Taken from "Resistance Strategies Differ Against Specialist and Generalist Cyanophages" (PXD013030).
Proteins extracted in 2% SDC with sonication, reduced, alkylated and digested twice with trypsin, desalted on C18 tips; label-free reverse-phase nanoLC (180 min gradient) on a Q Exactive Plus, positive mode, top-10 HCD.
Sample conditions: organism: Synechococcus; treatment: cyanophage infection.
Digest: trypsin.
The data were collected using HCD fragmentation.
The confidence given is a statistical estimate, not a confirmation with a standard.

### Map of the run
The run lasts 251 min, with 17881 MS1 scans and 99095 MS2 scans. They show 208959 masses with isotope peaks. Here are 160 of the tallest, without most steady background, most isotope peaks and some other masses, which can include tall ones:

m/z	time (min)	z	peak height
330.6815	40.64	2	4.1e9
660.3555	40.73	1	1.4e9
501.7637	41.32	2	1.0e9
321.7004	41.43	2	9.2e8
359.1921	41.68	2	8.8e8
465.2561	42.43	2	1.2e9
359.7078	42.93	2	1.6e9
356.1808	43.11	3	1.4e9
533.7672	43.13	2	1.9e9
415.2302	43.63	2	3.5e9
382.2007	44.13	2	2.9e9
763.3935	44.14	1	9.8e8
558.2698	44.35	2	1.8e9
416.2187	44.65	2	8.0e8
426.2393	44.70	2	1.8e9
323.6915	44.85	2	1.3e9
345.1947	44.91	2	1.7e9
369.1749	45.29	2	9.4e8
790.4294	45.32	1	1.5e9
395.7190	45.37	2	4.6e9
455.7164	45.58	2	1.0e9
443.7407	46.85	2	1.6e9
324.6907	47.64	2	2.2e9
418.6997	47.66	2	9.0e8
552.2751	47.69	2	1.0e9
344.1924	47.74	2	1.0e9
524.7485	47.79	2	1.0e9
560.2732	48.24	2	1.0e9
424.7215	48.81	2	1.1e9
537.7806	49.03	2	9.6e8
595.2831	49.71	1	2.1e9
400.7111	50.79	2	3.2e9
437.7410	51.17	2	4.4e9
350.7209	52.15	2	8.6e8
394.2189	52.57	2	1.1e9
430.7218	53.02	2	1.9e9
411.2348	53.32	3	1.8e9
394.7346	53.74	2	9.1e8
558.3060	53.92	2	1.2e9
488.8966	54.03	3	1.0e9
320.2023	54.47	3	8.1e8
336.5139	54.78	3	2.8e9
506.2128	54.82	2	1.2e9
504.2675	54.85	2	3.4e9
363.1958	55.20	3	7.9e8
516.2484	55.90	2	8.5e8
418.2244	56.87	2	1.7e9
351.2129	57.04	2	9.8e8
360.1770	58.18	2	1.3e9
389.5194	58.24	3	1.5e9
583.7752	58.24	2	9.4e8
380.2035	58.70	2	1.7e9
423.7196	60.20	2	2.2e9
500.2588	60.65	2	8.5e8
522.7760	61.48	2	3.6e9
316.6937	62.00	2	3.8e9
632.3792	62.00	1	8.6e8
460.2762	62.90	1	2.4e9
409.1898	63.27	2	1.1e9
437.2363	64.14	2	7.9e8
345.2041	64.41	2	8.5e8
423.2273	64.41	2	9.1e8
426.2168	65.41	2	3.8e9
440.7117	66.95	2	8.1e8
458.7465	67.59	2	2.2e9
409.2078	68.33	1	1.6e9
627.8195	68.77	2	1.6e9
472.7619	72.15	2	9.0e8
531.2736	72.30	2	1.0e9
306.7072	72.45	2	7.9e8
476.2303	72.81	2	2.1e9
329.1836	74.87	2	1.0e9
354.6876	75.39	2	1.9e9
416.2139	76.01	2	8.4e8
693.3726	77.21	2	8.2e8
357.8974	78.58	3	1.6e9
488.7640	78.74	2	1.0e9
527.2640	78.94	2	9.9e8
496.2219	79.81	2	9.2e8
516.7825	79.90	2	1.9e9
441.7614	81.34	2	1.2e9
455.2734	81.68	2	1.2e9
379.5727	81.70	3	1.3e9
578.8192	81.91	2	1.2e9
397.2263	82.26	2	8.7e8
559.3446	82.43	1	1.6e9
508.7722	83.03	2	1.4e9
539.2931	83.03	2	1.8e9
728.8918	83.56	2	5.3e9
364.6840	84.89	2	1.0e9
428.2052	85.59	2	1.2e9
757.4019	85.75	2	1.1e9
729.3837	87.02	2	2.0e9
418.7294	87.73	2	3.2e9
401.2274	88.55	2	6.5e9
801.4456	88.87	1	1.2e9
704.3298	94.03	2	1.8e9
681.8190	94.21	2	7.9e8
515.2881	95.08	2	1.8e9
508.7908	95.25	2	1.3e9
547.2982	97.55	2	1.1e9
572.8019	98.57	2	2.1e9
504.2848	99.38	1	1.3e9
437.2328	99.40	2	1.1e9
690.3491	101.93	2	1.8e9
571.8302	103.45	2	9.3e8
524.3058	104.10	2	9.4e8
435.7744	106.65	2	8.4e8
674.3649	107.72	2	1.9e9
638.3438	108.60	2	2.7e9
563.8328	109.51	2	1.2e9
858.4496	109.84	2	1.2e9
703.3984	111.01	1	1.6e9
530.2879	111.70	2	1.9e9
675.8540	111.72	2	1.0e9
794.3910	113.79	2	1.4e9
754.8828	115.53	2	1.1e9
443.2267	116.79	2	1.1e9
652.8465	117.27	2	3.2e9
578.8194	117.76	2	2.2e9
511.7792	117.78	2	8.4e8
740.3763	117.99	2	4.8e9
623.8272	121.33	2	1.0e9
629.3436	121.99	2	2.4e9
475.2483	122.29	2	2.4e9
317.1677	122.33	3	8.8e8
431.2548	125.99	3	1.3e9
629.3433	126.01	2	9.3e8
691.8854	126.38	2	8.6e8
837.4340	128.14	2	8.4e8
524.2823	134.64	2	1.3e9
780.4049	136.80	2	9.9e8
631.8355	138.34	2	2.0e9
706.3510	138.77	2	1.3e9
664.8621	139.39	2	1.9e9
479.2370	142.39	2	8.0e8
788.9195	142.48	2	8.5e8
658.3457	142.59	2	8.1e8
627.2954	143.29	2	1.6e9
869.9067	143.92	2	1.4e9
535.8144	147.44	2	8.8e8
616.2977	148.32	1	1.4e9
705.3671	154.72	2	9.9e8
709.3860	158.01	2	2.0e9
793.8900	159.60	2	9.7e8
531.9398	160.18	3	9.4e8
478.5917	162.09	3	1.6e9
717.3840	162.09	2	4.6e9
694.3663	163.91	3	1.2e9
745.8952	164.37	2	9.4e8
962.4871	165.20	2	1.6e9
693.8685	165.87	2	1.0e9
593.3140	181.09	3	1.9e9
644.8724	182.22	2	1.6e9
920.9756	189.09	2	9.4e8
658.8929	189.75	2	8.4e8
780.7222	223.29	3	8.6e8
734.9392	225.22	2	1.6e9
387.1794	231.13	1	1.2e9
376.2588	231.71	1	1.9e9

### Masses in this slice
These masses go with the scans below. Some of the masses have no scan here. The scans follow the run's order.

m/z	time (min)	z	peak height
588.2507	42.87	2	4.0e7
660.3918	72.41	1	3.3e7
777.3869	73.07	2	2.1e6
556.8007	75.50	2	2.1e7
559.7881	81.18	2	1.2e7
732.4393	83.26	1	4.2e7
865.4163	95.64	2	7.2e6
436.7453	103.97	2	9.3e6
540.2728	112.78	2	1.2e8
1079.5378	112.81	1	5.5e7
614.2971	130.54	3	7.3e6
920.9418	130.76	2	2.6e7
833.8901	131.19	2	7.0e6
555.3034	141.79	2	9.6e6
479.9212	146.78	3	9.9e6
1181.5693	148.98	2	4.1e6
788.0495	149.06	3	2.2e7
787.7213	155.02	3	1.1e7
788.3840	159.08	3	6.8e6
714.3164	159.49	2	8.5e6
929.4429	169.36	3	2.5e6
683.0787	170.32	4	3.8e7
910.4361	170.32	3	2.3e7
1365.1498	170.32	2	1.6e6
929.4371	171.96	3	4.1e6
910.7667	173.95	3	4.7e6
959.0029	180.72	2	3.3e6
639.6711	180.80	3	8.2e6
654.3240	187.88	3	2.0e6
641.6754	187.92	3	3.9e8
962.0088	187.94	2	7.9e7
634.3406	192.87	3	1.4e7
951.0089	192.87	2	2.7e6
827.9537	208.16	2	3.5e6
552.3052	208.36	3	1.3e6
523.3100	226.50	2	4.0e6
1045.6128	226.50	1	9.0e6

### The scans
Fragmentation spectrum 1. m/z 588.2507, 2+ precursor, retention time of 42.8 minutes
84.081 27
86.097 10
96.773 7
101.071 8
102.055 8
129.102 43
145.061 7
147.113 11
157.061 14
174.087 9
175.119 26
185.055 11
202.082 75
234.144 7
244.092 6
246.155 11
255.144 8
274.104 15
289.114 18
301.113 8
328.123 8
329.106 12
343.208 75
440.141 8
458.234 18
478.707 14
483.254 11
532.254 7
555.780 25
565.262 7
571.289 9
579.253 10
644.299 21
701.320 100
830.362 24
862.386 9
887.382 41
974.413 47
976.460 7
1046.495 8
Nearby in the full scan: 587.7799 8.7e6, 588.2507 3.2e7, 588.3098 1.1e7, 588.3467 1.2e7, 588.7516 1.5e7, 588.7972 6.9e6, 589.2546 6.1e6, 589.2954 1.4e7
Top candidate: SNSGEGGEDPAR (confidence 99%)
Assignments: 175.119: y1 +R, 246.155: y2 +A, 343.208: y3 +P, 458.234: y4 +D, 644.299: y6 +GE, 701.320: y7 +G, 830.362: y8 +E, 887.382: y9 +G, 974.413: y10 +S, 202.082: b2 +SN, 289.114: b3 +S, 478.707: y10-H2O(2+), 185.055: b2-NH3, 328.123: b4-H2O, 329.106: b4-NH3, 174.087: a2, 145.061: int(SG), 244.092: int(GEG), 274.104: int(SGE), 301.113: int(GEGG), 102.055: immonium E

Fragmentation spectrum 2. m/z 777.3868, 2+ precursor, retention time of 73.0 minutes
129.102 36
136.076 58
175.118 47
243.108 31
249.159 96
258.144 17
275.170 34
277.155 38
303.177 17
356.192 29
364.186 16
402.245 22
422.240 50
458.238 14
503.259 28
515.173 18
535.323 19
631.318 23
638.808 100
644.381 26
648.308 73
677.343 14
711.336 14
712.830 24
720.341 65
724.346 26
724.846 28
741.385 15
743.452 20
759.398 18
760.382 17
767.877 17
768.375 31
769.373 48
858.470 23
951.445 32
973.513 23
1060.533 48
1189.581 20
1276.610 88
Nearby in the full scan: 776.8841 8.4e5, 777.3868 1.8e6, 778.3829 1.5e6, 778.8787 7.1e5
Top candidate: IYSESDDVNKVQR via the M+1 peak (confidence 99%)
Assignments: 175.118: y1 +R, 303.177: y2 +Q, 402.245: y3 +V, 644.381: y5 +NK, 743.452: y6 +V, 858.470: y7 +D, 973.513: y8 +D, 1060.533: y9 +S, 1189.581: y10 +E, 1276.610: y11 +S, 638.808: y11(2+), 720.341: y12(2+) +Y, 277.155: b2 +IY, 364.186: b3 +S, 711.336: y12-H2O(2+), 249.159: a2, 767.877: parent-H2O(2+), 768.375: parent-NH3(2+), 136.076: immonium Y

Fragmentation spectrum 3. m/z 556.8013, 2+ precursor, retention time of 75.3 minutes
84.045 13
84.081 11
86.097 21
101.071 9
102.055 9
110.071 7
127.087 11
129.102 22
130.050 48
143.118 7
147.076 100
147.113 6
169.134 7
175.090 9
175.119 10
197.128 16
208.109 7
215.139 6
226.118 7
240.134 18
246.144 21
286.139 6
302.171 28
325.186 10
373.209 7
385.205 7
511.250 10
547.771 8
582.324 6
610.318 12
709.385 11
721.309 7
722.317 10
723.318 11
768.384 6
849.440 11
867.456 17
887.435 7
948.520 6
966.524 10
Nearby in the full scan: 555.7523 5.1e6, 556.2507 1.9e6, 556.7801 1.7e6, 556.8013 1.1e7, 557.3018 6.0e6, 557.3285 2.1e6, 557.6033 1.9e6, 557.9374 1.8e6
Top candidate: EKPQVGEVVQ (confidence 75%); another sequence or form (confidence 25%)
Assignments: 147.076: y1 +Q, 246.144: y2 +V, 582.324: b5, 768.384: b7 +GE, 867.456: b8 +V, 966.524: b9 +V, 130.050: y1-NH3, 240.134: b2-H2O, 849.440: b8-H2O, 948.520: b9-H2O, 102.055: a1, 226.118: int(PQ), 286.139: int(VGE), 325.186: int(PQV), 385.205: int(VGEV), 511.250: int(PQVGE), 610.318: int(PQVGEV), 84.045: immonium E-H2O, 84.081: immonium K-NH3, 101.071: immonium Q

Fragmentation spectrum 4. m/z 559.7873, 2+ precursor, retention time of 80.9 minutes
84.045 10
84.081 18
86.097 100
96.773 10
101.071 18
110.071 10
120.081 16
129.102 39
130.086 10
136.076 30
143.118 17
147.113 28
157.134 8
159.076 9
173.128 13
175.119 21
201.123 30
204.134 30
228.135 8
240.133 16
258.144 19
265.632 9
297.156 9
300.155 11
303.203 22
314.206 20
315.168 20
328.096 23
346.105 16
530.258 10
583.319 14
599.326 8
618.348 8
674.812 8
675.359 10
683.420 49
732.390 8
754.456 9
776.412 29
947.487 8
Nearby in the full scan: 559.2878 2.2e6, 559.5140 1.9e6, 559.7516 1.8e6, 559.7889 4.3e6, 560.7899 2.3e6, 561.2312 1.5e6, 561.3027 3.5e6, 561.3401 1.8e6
Top candidate: AN(deam)GVTALEGTGK (confidence 70%); another sequence or form (confidence 30%)
Assignments: 147.113: y1 +K, 204.134: y2 +G, 675.359: y7, 776.412: y8 +T, 129.102: y1-H2O, 130.086: y1-NH3, 159.076: a2, 240.133: int(GVT-H2O), 258.144: int(GVT), 300.155: int(LEG), 84.045: immonium E-H2O, 84.081: immonium K-NH3, 86.097: immonium L/I

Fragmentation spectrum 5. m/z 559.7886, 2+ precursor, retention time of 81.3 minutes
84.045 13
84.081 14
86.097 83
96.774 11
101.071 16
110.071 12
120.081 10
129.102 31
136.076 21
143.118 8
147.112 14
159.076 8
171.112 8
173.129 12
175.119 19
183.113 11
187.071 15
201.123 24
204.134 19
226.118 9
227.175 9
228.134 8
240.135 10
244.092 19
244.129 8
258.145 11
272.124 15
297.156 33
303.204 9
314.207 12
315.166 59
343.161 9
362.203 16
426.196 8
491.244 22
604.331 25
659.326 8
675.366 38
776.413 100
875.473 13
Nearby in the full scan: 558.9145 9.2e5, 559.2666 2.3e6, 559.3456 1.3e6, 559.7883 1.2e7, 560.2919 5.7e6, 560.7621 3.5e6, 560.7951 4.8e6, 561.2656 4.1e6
Top candidate: AN(deam)GVTALEGTGK (confidence 98%)
Assignments: 147.112: y1 +K, 204.134: y2 +G, 362.203: y4 +GT, 491.244: y5 +E, 604.331: y6 +L, 675.366: y7 +A, 776.413: y8 +T, 187.071: b2 +AN(deam), 244.092: b3 +G, 343.161: b4 +V, 129.102: y1-H2O, 426.196: b5-H2O, 159.076: a2, 315.166: a4, 173.129: int(VT-CO), 183.113: int(VT-H2O), 201.123: int(VT), 240.135: int(GVT-H2O), 258.145: int(GVT), 272.124: int(N(deam)GV), 84.045: immonium E-H2O, 84.081: immonium K-NH3, 86.097: immonium L/I

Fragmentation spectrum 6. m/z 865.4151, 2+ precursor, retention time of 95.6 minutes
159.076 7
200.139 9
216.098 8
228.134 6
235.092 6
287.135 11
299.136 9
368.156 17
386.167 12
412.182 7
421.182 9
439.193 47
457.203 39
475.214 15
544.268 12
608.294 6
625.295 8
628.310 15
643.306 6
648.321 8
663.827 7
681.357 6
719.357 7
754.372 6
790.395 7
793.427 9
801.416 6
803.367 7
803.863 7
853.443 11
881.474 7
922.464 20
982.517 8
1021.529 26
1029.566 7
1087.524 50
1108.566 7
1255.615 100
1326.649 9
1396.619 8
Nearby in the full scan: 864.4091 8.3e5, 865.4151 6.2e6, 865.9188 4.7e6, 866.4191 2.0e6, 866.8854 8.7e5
Top candidate: SAGSTAPAPEAAAK(cam)EVSE (confidence 50%); SAGSTAPAPEAAAKE(cam)VSE (confidence 20%); another sequence or form (confidence 30%)
Assignments (top candidate): 235.092: y2 +SE, 648.321: y5 +K(cam)EV, 719.357: y6 +A, 790.395: y7 +A, 1087.524: y10 +PEA, 544.268: y10(2+), 1255.615: y12 +PA, 628.310: y12(2+), 1326.649: y13 +A, 663.827: y13(2+), 159.076: b2 +SA, 216.098: b3 +G, 475.214: b6 +STA, 643.306: b8 +PA, 386.167: b5-H2O, 457.203: b6-H2O, 625.295: b8-H2O

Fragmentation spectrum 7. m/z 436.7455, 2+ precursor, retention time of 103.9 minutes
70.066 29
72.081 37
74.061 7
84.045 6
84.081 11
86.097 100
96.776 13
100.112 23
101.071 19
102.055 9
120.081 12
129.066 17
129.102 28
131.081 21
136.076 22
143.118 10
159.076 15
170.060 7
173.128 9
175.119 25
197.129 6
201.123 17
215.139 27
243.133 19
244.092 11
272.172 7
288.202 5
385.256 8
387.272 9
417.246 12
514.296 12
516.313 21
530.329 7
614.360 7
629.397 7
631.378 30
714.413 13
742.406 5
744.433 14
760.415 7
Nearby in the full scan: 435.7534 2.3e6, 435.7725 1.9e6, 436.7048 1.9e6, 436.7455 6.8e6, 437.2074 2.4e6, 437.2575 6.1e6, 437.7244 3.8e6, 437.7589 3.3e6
Top candidate: SASLELPR (confidence 90%)
Assignments: 175.119: y1 +R, 272.172: y2 +P, 385.256: y3 +L, 514.296: y4 +E, 714.413: y6 +SL, 159.076: b2 +SA, 131.081: a2, 70.066: immonium P, 84.045: immonium E-H2O, 86.097: immonium L/I, 102.055: immonium E

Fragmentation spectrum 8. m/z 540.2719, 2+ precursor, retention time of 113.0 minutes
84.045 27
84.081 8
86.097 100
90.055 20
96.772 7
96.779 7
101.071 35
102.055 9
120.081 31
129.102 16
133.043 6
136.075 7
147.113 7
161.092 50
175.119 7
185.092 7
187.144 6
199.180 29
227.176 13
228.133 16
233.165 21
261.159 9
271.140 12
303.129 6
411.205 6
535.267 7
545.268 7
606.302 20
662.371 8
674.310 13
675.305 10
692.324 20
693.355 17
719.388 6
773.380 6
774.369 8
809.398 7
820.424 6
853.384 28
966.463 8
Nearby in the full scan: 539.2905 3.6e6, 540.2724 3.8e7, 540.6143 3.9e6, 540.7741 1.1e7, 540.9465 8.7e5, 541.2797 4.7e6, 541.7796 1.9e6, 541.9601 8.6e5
Top candidate: FLSNTEVQAA (confidence 85%); another sequence or form (confidence 15%)
Assignments: 90.055: y1 +A, 161.092: y2 +A, 261.159: b2 +FL, 692.324: b6, 271.140: y3-H2O, 545.268: b5-H2O, 674.310: b6-H2O, 675.305: b6-NH3, 773.380: b7-H2O, 774.369: b7-NH3, 233.165: a2, 228.133: int(VQ), 303.129: int(SNT), 84.045: immonium E-H2O, 86.097: immonium L/I, 101.071: immonium Q, 102.055: immonium E, 120.081: immonium F

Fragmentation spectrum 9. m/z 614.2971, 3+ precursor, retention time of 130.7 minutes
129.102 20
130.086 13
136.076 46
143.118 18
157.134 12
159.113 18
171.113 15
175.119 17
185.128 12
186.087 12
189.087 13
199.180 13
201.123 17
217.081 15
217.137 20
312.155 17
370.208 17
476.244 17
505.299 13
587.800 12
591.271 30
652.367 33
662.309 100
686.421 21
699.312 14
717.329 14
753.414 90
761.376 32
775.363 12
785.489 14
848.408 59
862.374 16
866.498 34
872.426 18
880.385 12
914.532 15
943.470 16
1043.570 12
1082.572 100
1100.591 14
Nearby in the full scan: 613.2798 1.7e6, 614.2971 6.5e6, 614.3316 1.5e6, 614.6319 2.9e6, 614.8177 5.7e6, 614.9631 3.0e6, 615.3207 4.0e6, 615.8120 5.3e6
Top candidate: MIQQESYLSVADNSGAK (confidence 90%)
Assignments: 476.244: y5, 591.271: y6 +D, 662.309: y7 +A, 761.376: y8 +V, 848.408: y9 +S, 880.385: b7, 129.102: y1-H2O, 130.086: y1-NH3, 201.123: y2-NH3, 699.312: b6-H2O, 862.374: b7-H2O, 217.137: a2, 143.118: int(VA-CO), 171.113: int(VA), 189.087: int(ES-CO), 217.081: int(ES), 370.208: int(IQQ), 136.076: immonium Y

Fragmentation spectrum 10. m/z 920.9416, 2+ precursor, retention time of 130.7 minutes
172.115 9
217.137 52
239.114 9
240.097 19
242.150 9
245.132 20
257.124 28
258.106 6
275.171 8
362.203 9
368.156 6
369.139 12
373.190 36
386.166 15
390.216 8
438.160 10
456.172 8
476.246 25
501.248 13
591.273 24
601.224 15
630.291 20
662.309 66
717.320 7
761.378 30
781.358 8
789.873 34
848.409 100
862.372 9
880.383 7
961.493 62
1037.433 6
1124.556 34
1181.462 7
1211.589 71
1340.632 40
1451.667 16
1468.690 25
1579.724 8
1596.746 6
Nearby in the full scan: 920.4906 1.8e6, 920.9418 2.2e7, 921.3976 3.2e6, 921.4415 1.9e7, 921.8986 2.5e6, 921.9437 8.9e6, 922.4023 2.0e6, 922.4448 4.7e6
Same neutral mass as scan 9, at another charge and at about the same time. Shared peaks include scan 9's b7, y5, y6, y7, y8 and y9.
Top candidate: MIQQESYLSVADNSGAK (confidence 99%)
Assignments: 275.171: y3 +GAK, 362.203: y4 +S, 476.246: y5 +N, 591.273: y6 +D, 662.309: y7 +A, 761.378: y8 +V, 848.409: y9 +S, 961.493: y10 +L, 1124.556: y11 +Y, 1211.589: y12 +S, 1340.632: y13 +E, 1468.690: y14 +Q, 1596.746: y15 +Q, 245.132: b2 +MI, 373.190: b3 +Q, 501.248: b4 +Q, 630.291: b5 +E, 717.320: b6 +S, 880.383: b7 +Y, 1451.667: y14-NH3, 1579.724: y15-NH3, 789.873: y15-H2O(2+), 862.372: b7-H2O, 217.137: a2, 240.097: int(QE-H2O), 242.150: int(IQ), 257.124: int(QQ), 258.106: int(QE), 368.156: int(QQE-H2O), 386.166: int(QQE)

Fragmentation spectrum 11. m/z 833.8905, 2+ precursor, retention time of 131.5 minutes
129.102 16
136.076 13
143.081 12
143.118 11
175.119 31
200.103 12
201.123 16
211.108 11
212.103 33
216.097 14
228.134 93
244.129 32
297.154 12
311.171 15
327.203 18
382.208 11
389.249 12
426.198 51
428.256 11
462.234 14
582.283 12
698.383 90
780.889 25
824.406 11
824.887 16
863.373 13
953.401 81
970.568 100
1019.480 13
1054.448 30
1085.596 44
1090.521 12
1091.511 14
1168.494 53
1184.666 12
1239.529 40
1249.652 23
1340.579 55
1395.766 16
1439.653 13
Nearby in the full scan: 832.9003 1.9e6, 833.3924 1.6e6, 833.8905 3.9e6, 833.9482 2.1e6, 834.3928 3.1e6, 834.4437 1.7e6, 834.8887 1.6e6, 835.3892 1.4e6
Top candidate: LNVTANTPEEMYER (confidence 99%)
Assignments: 175.119: y1 +R, 953.401: y7, 1054.448: y8 +T, 1168.494: y9 +N, 1239.529: y10 +A, 1340.579: y11 +T, 1439.653: y12 +V, 228.134: b2 +LN, 327.203: b3 +V, 211.108: b2-NH3, 824.887: parent-H2O(2+), 201.123: int(VT), 216.097: int(NT), 136.076: immonium Y

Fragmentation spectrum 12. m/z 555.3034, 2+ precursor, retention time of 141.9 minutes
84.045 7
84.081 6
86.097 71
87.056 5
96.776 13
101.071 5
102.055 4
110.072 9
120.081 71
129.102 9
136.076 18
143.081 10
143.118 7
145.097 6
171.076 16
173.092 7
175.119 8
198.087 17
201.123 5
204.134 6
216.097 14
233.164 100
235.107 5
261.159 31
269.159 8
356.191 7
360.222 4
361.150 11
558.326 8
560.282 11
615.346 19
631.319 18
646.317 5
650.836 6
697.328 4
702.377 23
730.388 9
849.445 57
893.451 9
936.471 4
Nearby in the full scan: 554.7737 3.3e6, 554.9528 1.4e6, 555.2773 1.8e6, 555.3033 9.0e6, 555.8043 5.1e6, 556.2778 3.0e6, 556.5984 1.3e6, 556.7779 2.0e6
Top candidate: FIFSGPTGVGK (confidence 99%)
Assignments: 204.134: y2 +GK, 360.222: y4 +GV, 558.326: y6 +PT, 615.346: y7 +G, 702.377: y8 +S, 849.445: y9 +F, 261.159: b2 +FI, 129.102: y1-H2O, 631.319: b6-H2O, 233.164: a2, 235.107: int(FS), 84.081: immonium K-NH3, 86.097: immonium L/I, 120.081: immonium F

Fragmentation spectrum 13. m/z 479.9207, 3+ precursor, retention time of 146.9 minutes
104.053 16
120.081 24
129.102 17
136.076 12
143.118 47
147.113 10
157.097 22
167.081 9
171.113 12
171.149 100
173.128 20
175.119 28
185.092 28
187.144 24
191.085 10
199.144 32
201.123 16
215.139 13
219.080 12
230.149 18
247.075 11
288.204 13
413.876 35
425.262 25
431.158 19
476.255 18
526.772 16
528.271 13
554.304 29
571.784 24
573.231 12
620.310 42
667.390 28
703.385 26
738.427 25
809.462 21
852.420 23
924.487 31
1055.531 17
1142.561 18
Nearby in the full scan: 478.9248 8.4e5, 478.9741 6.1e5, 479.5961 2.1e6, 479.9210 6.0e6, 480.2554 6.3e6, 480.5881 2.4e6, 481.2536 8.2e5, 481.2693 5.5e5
Top candidate: VVPSMDAALEHIR (confidence 99%)
Assignments: 175.119: y1 +R, 288.204: y2 +I, 425.262: y3 +H, 554.304: y4 +E, 667.390: y5 +L, 738.427: y6 +A, 809.462: y7 +A, 924.487: y8 +D, 1055.531: y9 +M, 528.271: y9(2+), 1142.561: y10 +S, 571.784: y10(2+), 620.310: y11(2+) +P, 413.876: y11(3+), 199.144: b2 +VV, 171.149: a2, 157.097: int(PS-CO), 167.081: int(PS-H2O), 185.092: int(PS), 191.085: int(SM-CO), 219.080: int(SM), 247.075: int(MD), 431.158: int(PSMD), 573.231: int(PSMDAA), 104.053: immonium M

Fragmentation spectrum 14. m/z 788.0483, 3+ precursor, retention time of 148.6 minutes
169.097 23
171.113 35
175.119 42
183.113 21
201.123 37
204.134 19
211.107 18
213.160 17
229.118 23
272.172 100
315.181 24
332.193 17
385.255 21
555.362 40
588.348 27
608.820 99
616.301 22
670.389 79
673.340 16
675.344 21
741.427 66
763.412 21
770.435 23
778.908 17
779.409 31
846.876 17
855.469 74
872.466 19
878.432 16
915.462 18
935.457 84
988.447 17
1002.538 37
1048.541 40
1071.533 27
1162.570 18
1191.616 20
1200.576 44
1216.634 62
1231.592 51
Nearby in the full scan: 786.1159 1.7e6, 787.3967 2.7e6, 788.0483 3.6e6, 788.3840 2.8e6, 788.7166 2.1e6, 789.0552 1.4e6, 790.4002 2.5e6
Top candidate: VAEGLKTEDGAEC(cam)FNAN(deam)GLIPR (confidence 99%)
Assignments: 175.119: y1 +R, 272.172: y2 +P, 385.255: y3 +I, 555.362: y5 +GL, 670.389: y6 +N(deam), 741.427: y7 +A, 855.469: y8 +N, 1002.538: y9 +F, 1162.570: y10 +C(cam), 171.113: b2 +VA, 1071.533: b11, 1200.576: b12 +E, 846.876: b16(2+)

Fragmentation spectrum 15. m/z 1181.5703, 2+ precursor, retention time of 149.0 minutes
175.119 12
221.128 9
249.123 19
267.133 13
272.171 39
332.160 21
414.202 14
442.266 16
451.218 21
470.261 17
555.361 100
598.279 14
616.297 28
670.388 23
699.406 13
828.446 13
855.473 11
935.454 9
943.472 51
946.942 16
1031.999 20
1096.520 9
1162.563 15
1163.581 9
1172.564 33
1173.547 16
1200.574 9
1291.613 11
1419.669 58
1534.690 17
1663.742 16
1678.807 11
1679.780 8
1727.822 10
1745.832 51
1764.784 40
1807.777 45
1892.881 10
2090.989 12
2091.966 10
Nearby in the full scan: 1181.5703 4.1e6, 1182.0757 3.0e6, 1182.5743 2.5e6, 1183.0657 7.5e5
Same neutral mass as scan 14, in a different charge state and at about the same time. The peaks in common include that scan's b12, y1, y2, y5, y6, y8 and y10.
Top candidate: VAEGLKTEDGAEC(cam)FNAN(deam)GLIPR (confidence 99%)
Assignments: 175.119: y1 +R, 272.171: y2 +P, 555.361: y5 +GLI, 670.388: y6 +N(deam), 855.473: y8 +NA, 1162.563: y10 +C(cam)F, 1291.613: y11 +E, 1419.669: y13 +GA, 1534.690: y14 +D, 1663.742: y15 +E, 1764.784: y16 +T, 1892.881: y17 +K, 946.942: y17(2+), 1031.999: y19(2+) +GL, 1096.520: y20(2+) +E, 470.261: b5, 699.406: b7 +KT, 828.446: b8 +E, 943.472: b9 +D, 1200.574: b12 +GAE, 1807.777: b17, 2090.989: b20 +GLI, 442.266: a5, 1172.564: parent-H2O(2+)

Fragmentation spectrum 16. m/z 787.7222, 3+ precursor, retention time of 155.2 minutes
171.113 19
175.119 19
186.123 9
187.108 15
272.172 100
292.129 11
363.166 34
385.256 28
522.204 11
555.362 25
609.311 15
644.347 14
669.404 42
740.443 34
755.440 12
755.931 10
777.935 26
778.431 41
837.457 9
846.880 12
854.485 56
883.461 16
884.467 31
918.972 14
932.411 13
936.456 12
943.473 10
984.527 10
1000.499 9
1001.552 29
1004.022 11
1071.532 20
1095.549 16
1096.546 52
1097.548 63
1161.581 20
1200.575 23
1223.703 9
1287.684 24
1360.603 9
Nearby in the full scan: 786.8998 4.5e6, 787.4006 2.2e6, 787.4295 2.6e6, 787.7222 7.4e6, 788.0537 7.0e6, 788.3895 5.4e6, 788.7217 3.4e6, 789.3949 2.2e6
Relative to scan 14, the neutral mass is about 0.98 Da lighter. Shared peaks include that scan's b2, b11, b12, b16(2+), y1, y2, y3 and y5. Shifted by that mass: that scan's y6 to 669.404, y7 to 740.443, y8 to 854.485, y9 to 1001.552, y10 to 1161.581.
Top candidate: VAEGLKTEDGAEC(cam)FNANGLIPR (confidence 99%)
Assignments: 175.119: y1 +R, 272.172: y2 +P, 385.256: y3 +I, 555.362: y5 +GL, 669.404: y6 +N, 740.443: y7 +A, 854.485: y8 +N, 1001.552: y9 +F, 1161.581: y10 +C(cam), 171.113: b2 +VA, 943.473: b9, 1000.499: b10 +G, 1071.532: b11 +A, 1200.575: b12 +E, 1360.603: b13 +C(cam), 846.880: b16(2+) +FNA, 932.411: b18(2+) +NG, 837.457: y8-NH3, 984.527: y9-NH3

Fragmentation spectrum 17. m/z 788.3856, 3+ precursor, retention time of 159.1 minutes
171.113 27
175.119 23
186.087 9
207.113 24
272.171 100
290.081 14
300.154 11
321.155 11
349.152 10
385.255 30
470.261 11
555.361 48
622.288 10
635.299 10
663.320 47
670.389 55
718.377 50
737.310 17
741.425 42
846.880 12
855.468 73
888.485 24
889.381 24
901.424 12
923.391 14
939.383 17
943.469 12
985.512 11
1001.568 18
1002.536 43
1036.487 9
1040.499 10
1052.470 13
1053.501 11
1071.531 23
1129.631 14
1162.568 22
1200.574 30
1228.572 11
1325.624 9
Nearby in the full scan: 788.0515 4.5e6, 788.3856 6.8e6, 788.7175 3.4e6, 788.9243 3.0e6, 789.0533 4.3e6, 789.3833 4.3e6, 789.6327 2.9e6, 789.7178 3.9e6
Top candidate: VAEGLKTEDGAEC(cam)FNAN(deam)GLIPR via the M+1 peak (confidence 90%)
Assignments: 175.119: y1 +R, 272.171: y2 +P, 385.255: y3 +I, 555.361: y5 +GL, 670.389: y6 +N(deam), 741.425: y7 +A, 855.468: y8 +N, 1002.536: y9 +F, 1162.568: y10 +C(cam), 171.113: b2 +VA, 300.154: b3 +E, 470.261: b5 +GL, 943.469: b9, 1071.531: b11 +GA, 1200.574: b12 +E, 846.880: b16(2+), 985.512: y9-NH3, 186.087: int(NA), 290.081: int(EC(cam))

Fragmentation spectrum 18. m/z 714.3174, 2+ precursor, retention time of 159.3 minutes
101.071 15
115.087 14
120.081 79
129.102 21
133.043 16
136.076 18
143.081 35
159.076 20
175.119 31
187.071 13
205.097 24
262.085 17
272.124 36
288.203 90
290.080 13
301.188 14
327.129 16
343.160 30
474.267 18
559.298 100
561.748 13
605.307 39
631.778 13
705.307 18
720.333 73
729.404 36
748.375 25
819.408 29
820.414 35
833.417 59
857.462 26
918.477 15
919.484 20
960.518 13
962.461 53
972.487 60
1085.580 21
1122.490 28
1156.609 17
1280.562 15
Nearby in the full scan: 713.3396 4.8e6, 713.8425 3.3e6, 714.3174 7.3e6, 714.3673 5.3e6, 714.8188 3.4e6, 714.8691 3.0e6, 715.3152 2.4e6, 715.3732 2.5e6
Top candidate: FGTC(cam)ELDMADLR (confidence 99%)
Assignments: 175.119: y1 +R, 288.203: y2 +L, 474.267: y4 +AD, 605.307: y5 +M, 720.333: y6 +D, 833.417: y7 +L, 962.461: y8 +E, 1122.490: y9 +C(cam), 561.748: y9(2+), 1280.562: y11 +GT, 205.097: b2 +FG, 631.778: y11-H2O(2+), 705.307: parent-H2O(2+), 159.076: int(GT), 187.071: int(AD), 262.085: int(TC(cam)), 290.080: int(C(cam)E), 120.081: immonium F, 133.043: immonium C(cam)
Likely co-fragmented peptide: AAEALDQGLPWTR, 2+, precursor 714.37. Ions: 143.081: b2, 272.124: b3, 343.160: b4, 559.298: y4, 729.404: y6, 857.462: y7, 972.487: y8, 1085.580: y9, 1156.609: y10

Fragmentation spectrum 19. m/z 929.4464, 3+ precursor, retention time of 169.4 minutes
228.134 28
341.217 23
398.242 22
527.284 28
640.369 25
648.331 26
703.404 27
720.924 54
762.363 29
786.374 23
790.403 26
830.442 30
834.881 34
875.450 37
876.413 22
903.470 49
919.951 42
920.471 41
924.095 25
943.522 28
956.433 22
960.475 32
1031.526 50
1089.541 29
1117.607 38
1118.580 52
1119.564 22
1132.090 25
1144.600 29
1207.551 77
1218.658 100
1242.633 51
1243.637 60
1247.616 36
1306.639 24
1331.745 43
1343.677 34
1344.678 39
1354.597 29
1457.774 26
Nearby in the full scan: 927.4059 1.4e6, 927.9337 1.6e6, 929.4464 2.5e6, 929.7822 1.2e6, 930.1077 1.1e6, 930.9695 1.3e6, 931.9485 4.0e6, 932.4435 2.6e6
Top candidate: TREGNDLYEEFK(cam)ESGVINADDLSK (confidence 40%); another sequence or form (confidence 60%)
Assignments: 648.331: y6, 762.363: y7 +N, 875.450: y8 +I, 1031.526: y10 +GV, 1118.580: y11 +S, 1247.616: y12 +E, 790.403: y14(2+) +FK(cam), 786.374: b7, 1354.597: b11, 834.881: b13(2+) +K(cam)E, 956.433: b16(2+) +SGV, 398.242: int(VINA)

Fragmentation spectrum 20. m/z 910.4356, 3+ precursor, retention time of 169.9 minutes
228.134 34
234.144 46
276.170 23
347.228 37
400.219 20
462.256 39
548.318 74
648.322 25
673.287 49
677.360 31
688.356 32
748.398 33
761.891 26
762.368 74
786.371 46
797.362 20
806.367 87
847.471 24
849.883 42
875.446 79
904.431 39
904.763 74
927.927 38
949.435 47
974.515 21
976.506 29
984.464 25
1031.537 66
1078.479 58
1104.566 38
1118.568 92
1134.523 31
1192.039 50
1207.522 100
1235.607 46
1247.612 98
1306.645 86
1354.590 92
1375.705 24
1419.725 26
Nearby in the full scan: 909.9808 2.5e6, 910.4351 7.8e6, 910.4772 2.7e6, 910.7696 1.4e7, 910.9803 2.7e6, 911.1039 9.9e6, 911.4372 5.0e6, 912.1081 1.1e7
Top candidate: TREGNDLYEEFKESGVINADDLSK (confidence 99%)
Assignments: 234.144: y2 +SK, 347.228: y3 +L, 462.256: y4 +D, 648.322: y6 +AD, 762.368: y7 +N, 875.446: y8 +I, 974.515: y9 +V, 1031.537: y10 +G, 1118.568: y11 +S, 1247.612: y12 +E, 1375.705: y13 +K, 688.356: y13(2+), 761.891: y14(2+) +F, 673.287: b6, 786.371: b7 +L, 949.435: b8 +Y, 1078.479: b9 +E, 1207.522: b10 +E, 1354.590: b11 +F, 806.367: b13(2+) +KE, 849.883: b14(2+) +S, 927.927: b16(2+) +GV, 984.464: b17(2+) +I, 1134.523: b20(2+) +NAD, 1192.039: b21(2+) +D, 797.362: b13-H2O(2+), 904.431: parent-H2O(3+), 904.763: parent-NH3(3+), 228.134: int(IN), 276.170: int(FK)

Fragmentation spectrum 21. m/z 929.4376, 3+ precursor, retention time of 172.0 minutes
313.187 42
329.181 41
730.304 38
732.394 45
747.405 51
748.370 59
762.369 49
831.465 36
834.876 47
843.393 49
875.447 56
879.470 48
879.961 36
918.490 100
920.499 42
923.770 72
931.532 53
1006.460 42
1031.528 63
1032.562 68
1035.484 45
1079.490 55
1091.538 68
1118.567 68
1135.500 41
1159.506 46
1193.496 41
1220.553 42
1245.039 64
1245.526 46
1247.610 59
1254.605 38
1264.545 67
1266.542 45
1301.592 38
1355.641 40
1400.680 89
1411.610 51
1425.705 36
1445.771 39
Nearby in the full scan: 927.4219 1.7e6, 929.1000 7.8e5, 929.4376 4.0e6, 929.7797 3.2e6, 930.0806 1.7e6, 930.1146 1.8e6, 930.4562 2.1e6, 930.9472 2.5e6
Top candidate: (cam)-TREGNDLYEEFKESGVINADDLSK (confidence 40%); TRE(cam)GNDLYEEFKESGVINADDLSK (confidence 10%); TREGND(cam)LYEEFKESGVINADDLSK (confidence 10%); another sequence or form (confidence 40%)
Assignments (top candidate): 762.369: y7, 875.447: y8 +I, 1031.528: y10 +GV, 1118.567: y11 +S, 1247.610: y12 +E, 730.304: b6, 843.393: b7 +L, 1006.460: b8 +Y, 1135.500: b9 +E, 1264.545: b10 +E, 1411.610: b11 +F, 834.876: b13(2+) +KE, 1220.553: b21(2+), 923.770: parent-NH3(3+)

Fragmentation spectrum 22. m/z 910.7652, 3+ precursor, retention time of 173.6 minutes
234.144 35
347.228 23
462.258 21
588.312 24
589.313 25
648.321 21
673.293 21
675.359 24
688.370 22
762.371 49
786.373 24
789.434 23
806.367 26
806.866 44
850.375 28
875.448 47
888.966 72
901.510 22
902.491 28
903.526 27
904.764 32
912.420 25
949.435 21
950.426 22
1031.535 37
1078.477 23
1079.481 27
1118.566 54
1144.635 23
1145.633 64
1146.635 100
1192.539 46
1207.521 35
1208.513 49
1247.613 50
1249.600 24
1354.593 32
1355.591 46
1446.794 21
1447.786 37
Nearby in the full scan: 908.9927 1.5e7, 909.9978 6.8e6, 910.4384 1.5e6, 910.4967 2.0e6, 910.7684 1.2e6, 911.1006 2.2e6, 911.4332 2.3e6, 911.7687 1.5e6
Top candidate: unidentified

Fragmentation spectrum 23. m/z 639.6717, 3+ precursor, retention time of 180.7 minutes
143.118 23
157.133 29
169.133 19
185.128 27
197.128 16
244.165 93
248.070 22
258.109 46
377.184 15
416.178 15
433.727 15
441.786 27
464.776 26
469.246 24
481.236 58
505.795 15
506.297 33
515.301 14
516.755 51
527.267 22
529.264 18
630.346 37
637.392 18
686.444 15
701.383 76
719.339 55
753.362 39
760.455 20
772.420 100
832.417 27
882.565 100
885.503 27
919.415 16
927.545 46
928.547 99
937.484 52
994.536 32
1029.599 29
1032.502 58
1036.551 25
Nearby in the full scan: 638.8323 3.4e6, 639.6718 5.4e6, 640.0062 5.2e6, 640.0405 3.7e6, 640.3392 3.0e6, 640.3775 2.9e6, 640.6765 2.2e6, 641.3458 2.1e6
Top candidate: M(ox)NKSELIEAIAASADIPK (confidence 90%)
Assignments: 244.165: y2 +PK, 630.346: y6, 701.383: y7 +A, 772.420: y8 +A, 885.503: y9 +I, 719.339: b6, 832.417: b7 +I, 481.236: b8(2+) +E, 1032.502: b9 +A, 516.755: b9(2+)
Likely co-fragmented peptide: RQNQPEIAVPVLVEVVK, 3+, precursor 640.04. Ions: 527.267: b4, 686.444: y6, 753.362: b6, 882.565: y8, 937.484: b8, 1036.551: b9

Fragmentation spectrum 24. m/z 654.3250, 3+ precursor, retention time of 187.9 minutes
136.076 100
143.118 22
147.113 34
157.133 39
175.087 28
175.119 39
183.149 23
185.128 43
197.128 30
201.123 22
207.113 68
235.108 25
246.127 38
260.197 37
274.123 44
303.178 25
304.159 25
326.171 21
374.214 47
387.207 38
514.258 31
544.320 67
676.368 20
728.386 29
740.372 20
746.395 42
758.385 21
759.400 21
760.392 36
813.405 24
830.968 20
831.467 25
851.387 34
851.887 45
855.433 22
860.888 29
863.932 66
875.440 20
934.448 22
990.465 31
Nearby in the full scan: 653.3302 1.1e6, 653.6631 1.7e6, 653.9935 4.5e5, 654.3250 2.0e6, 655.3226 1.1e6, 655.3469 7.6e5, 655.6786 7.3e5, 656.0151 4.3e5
Top candidate: AYTALLDLKPGDEFEIK and a calcium ion in place of two protons (+37.947 Da), position not fixed by the fragments (confidence 40%); another sequence or form (confidence 60%)
Assignments: 147.113: y1 +K, 260.197: y2 +I, 934.448: y8, 813.405: y14(2+), 863.932: y15(2+) +T, 235.108: b2 +AY, 514.258: b9(2+), 851.387: b15(2+), 207.113: a2, 136.076: immonium Y, 851.887: b15(2+) 13C

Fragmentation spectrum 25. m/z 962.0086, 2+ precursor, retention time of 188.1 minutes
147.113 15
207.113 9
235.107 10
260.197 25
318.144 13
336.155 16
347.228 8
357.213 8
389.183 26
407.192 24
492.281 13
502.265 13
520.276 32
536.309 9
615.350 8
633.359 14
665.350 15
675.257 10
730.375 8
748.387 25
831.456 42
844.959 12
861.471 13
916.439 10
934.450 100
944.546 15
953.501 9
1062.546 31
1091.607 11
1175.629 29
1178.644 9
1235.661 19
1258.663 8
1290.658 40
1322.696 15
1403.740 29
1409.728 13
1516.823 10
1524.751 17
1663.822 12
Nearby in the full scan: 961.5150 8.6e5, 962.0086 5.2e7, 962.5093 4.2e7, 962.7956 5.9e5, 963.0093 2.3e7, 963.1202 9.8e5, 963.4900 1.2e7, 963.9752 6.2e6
Top candidate: AYTALLDLKPGDEFEIK (confidence 99%)
Assignments: 147.113: y1 +K, 260.197: y2 +I, 536.309: y4 +FE, 665.350: y5 +E, 934.450: y8 +PGD, 1062.546: y9 +K, 1175.629: y10 +L, 1290.658: y11 +D, 1403.740: y12 +L, 1516.823: y13 +L, 844.959: y15(2+) +TA, 235.107: b2 +AY, 336.155: b3 +T, 407.192: b4 +A, 520.276: b5 +L, 633.359: b6 +L, 748.387: b7 +D, 861.471: b8 +L, 1258.663: b12, 1663.822: b15 +EFE, 916.439: y8-H2O, 318.144: b3-H2O, 389.183: b4-H2O, 502.265: b5-H2O, 615.350: b6-H2O, 730.375: b7-H2O, 207.113: a2, 492.281: a5, 953.501: parent-NH3(2+), 357.213: int(DLK), 675.257: int(PGDEFE)
Likely co-fragmented peptide: AAVSADSSGSFIGGGELASLK, 2+, precursor 962.49. Ions: 347.228: y3, 831.456: y9, 944.546: y10, 1091.607: y11, 1178.644: y12, 1235.661: y13, 1322.696: y14, 1409.728: y15, 1524.751: y16

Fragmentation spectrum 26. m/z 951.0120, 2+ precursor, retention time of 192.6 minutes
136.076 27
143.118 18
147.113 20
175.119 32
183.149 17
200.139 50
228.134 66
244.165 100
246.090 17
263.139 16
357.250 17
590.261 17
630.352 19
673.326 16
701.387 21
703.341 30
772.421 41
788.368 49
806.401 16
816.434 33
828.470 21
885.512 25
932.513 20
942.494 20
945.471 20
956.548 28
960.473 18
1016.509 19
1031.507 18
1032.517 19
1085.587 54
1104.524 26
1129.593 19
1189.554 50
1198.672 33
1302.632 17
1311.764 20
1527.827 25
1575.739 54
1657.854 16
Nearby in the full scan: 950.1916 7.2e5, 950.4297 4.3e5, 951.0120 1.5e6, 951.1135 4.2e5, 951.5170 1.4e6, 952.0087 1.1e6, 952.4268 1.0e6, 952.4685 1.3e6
Relative to scan 23, the neutral mass is about 15.98 Da lighter. Shared peaks include that scan's y2, y6, y7, y8 and y9. Shifted by that mass: scan 23's b6 to 703.341, b7 to 816.434, b9 to 1016.509.
Top candidate: MNKSELIEAIAASADIPK (confidence 90%)
Assignments: 147.113: y1 +K, 244.165: y2 +P, 357.250: y3 +I, 630.352: y6 +SAD, 701.387: y7 +A, 772.421: y8 +A, 885.512: y9 +I, 956.548: y10 +A, 1085.587: y11 +E, 1198.672: y12 +I, 1311.764: y13 +L, 1527.827: y15 +SE, 828.470: y16(2+) +K, 246.090: b2 +MN, 590.261: b5 +KSE, 703.341: b6 +L, 816.434: b7 +I, 945.471: b8 +E, 1016.509: b9 +A, 1129.593: b10 +I, 1657.854: b16, 942.494: parent-NH3(2+)

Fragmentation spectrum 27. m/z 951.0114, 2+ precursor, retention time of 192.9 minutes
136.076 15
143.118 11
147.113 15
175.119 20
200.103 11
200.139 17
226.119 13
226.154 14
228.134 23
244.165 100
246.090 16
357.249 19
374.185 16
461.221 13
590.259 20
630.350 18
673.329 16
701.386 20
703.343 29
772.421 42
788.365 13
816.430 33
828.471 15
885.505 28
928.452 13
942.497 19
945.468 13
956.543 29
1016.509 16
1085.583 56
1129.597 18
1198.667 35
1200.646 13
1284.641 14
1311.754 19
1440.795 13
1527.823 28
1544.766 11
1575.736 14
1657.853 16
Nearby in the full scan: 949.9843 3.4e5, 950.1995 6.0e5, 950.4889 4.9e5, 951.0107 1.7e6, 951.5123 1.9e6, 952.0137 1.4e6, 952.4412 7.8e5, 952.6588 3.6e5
Same precursor as scan 26 and at about the same time. The peaks in common include scan 26's y8, y9, y10, y11, y12, y13, y15 and y16(2+).
Top candidate: MNKSELIEAIAASADIPK (confidence 90%)
Assignments: 147.113: y1 +K, 244.165: y2 +P, 357.249: y3 +I, 630.350: y6 +SAD, 701.386: y7 +A, 772.421: y8 +A, 885.505: y9 +I, 956.543: y10 +A, 1085.583: y11 +E, 1198.667: y12 +I, 1311.754: y13 +L, 1440.795: y14 +E, 1527.823: y15 +S, 828.471: y16(2+) +K, 246.090: b2 +MN, 374.185: b3 +K, 461.221: b4 +S, 590.259: b5 +E, 703.343: b6 +L, 816.430: b7 +I, 945.468: b8 +E, 1016.509: b9 +A, 1129.597: b10 +I, 1200.646: b11 +A, 1544.766: b15, 1657.853: b16 +I, 226.154: y2-H2O, 928.452: b8-NH3, 942.497: parent-NH3(2+)

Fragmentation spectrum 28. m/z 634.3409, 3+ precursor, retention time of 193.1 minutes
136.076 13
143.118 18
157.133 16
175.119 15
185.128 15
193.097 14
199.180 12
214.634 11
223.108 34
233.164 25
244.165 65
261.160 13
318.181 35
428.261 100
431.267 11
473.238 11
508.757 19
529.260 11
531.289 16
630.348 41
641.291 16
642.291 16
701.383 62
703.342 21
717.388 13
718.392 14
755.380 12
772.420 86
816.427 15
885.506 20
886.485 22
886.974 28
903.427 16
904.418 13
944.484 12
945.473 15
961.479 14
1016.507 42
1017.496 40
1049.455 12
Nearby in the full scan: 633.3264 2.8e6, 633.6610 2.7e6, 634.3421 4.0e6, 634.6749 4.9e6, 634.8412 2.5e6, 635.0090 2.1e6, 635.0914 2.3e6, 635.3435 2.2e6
The same neutral mass as scan 27, at another charge and at about the same time. Recurring here: scan 27's b7, b8, b9, y2, y6, y7, y8 and y9.
Top candidate: MNKSELIEAIAASADIPK (confidence 90%)
Assignments: 244.165: y2 +PK, 630.348: y6, 701.383: y7 +A, 772.420: y8 +A, 885.506: y9 +I, 703.342: b6, 816.427: b7 +I, 945.473: b8 +E, 473.238: b8(2+), 1016.507: b9 +A, 508.757: b9(2+), 157.133: int(AI-CO), 185.128: int(AI)

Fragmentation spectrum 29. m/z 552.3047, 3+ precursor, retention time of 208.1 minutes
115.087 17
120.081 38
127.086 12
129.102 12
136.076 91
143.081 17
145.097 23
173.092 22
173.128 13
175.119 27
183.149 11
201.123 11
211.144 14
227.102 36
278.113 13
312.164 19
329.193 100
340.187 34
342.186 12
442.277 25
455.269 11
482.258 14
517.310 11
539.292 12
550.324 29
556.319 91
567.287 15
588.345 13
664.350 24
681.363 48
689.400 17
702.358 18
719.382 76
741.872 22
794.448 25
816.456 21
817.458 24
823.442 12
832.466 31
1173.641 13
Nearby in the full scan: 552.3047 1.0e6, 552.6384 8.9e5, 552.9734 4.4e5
Top candidate: AAPELPLMLYNIPGR (confidence 99%)
Assignments: 175.119: y1 +R, 329.193: y3 +PG, 442.277: y4 +I, 556.319: y5 +N, 719.382: y6 +Y, 832.466: y7 +L, 1173.641: y10 +PLM, 143.081: b2 +AA, 482.258: b5 +PEL, 823.442: b8 +PLM, 312.164: y3-NH3, 539.292: y5-NH3, 702.358: y6-NH3, 115.087: a2, 183.149: int(LP-CO), 211.144: int(LP), 227.102: int(PE), 278.113: int(YN), 340.187: int(PEL), 342.186: int(PLM), 455.269: int(LPLM), 550.324: int(PELPL), 681.363: int(PELPLM), 136.076: immonium Y

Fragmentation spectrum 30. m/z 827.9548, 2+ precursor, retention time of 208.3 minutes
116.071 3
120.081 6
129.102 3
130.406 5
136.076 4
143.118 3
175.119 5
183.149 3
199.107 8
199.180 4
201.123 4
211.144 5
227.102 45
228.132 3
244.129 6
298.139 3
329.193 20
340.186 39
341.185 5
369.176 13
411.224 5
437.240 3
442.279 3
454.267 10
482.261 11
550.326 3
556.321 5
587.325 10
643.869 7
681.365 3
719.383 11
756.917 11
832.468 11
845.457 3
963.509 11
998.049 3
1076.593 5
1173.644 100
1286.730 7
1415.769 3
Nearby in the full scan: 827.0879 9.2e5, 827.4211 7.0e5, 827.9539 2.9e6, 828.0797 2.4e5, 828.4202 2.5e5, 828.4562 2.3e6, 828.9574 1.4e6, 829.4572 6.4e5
Same neutral mass as scan 29, at another charge and at about the same time. The peaks in common include that scan's b5, y1, y3, y4, y5, y6, y7 and y10.
Top candidate: AAPELPLMLYNIPGR (confidence 99%)
Assignments: 175.119: y1 +R, 329.193: y3 +PG, 442.279: y4 +I, 556.321: y5 +N, 719.383: y6 +Y, 832.468: y7 +L, 963.509: y8 +M, 1076.593: y9 +L, 1173.644: y10 +P, 587.325: y10(2+), 1286.730: y11 +L, 643.869: y11(2+), 1415.769: y12 +E, 756.917: y13(2+) +P, 369.176: b4, 482.261: b5 +L, 454.267: a5, 183.149: int(LP-CO), 199.107: int(PE-CO), 211.144: int(LP), 227.102: int(PE), 298.139: int(APE), 340.186: int(PEL), 411.224: int(APEL), 437.240: int(PELP), 550.326: int(PELPL), 681.365: int(PELPLM), 136.076: immonium Y

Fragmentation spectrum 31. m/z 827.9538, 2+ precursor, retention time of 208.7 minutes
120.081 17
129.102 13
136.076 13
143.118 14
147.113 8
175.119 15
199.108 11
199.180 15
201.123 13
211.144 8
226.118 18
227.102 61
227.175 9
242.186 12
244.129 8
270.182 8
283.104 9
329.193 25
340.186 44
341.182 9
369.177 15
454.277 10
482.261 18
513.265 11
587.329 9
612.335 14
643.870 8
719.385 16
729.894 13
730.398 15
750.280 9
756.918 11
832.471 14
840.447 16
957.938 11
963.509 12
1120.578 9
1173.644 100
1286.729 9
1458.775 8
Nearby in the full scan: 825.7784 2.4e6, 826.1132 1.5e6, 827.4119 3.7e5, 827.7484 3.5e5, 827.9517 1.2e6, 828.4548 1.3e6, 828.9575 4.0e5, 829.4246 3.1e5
Same neutral mass as scan 29, in a different charge state. Recurring here: scan 29's b5, y1, y3, y6, y7 and y10.
Top candidate: AAPELPLMLYNIPGR (confidence 99%)
Assignments: 175.119: y1 +R, 329.193: y3 +PG, 719.385: y6 +YNI, 832.471: y7 +L, 963.509: y8 +M, 1173.644: y10 +PL, 587.329: y10(2+), 1286.729: y11 +L, 643.870: y11(2+), 756.918: y13(2+) +PE, 369.177: b4, 482.261: b5 +L, 341.182: a4, 199.108: int(PE-CO), 211.144: int(LP), 227.102: int(PE), 340.186: int(PEL), 136.076: immonium Y

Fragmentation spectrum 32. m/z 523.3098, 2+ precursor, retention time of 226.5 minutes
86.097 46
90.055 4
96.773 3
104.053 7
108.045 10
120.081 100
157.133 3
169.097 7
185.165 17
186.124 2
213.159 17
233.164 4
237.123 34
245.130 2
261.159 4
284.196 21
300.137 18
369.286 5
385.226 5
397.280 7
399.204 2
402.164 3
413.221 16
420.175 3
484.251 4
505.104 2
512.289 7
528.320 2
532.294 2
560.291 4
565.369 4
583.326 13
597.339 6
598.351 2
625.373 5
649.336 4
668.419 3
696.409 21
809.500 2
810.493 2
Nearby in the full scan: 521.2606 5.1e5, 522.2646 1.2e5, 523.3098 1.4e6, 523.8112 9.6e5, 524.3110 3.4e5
Top candidate: VLAIPAMLFA (confidence 99%)
Assignments: 90.055: y1 +A, 237.123: y2 +F, 649.336: y6, 213.159: b2 +VL, 284.196: b3 +A, 397.280: b4 +I, 565.369: b6 +PA, 696.409: b7 +M, 809.500: b8 +L, 185.165: a2, 369.286: a4, 668.419: a7, 169.097: int(PA), 233.164: int(LF-CO), 245.130: int(ML), 261.159: int(LF), 300.137: int(PAM), 413.221: int(IPAM), 560.291: int(PAMLF), 86.097: immonium L/I, 104.053: immonium M, 120.081: immonium F

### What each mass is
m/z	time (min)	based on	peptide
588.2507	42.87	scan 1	SNSGEGGEDPAR
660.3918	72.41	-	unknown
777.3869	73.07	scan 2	IYSESDDVNKVQR via the M+1 peak
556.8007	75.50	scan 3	EKPQVGEVVQ (uncertain)
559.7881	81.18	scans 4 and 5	AN(deam)GVTALEGTGK
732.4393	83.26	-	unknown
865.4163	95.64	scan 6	SAGSTAPAPEAAAK(cam)EVSE (uncertain)
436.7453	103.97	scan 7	SASLELPR
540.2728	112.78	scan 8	FLSNTEVQAA
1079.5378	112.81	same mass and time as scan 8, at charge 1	FLSNTEVQAA
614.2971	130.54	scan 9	MIQQESYLSVADNSGAK
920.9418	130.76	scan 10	MIQQESYLSVADNSGAK
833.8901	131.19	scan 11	LNVTANTPEEMYER
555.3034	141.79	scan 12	FIFSGPTGVGK
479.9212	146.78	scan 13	VVPSMDAALEHIR
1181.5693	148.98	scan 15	VAEGLKTEDGAEC(cam)FNAN(deam)GLIPR
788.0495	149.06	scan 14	VAEGLKTEDGAEC(cam)FNAN(deam)GLIPR
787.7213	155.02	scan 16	VAEGLKTEDGAEC(cam)FNANGLIPR
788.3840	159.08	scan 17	VAEGLKTEDGAEC(cam)FNAN(deam)GLIPR via the M+1 peak
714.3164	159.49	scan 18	FGTC(cam)ELDMADLR
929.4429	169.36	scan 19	TREGNDLYEEFK(cam)ESGVINADDLSK (only a guess)
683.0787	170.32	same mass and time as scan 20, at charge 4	TREGNDLYEEFKESGVINADDLSK
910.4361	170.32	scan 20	TREGNDLYEEFKESGVINADDLSK
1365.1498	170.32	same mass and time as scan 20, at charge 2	TREGNDLYEEFKESGVINADDLSK
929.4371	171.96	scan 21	(cam)-TREGNDLYEEFKESGVINADDLSK (only a guess)
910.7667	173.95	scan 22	unknown
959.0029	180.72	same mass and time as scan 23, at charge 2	M(ox)NKSELIEAIAASADIPK
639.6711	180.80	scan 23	M(ox)NKSELIEAIAASADIPK
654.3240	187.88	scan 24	AYTALLDLKPGDEFEIK + a calcium ion in place of two protons (+37.947 Da) (site open) (only a guess)
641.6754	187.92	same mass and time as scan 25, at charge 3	AYTALLDLKPGDEFEIK
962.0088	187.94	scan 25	AYTALLDLKPGDEFEIK
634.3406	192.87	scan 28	MNKSELIEAIAASADIPK
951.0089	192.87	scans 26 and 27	MNKSELIEAIAASADIPK
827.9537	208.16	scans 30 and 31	AAPELPLMLYNIPGR
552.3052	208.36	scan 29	AAPELPLMLYNIPGR
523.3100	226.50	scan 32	VLAIPAMLFA
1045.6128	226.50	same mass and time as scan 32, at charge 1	VLAIPAMLFA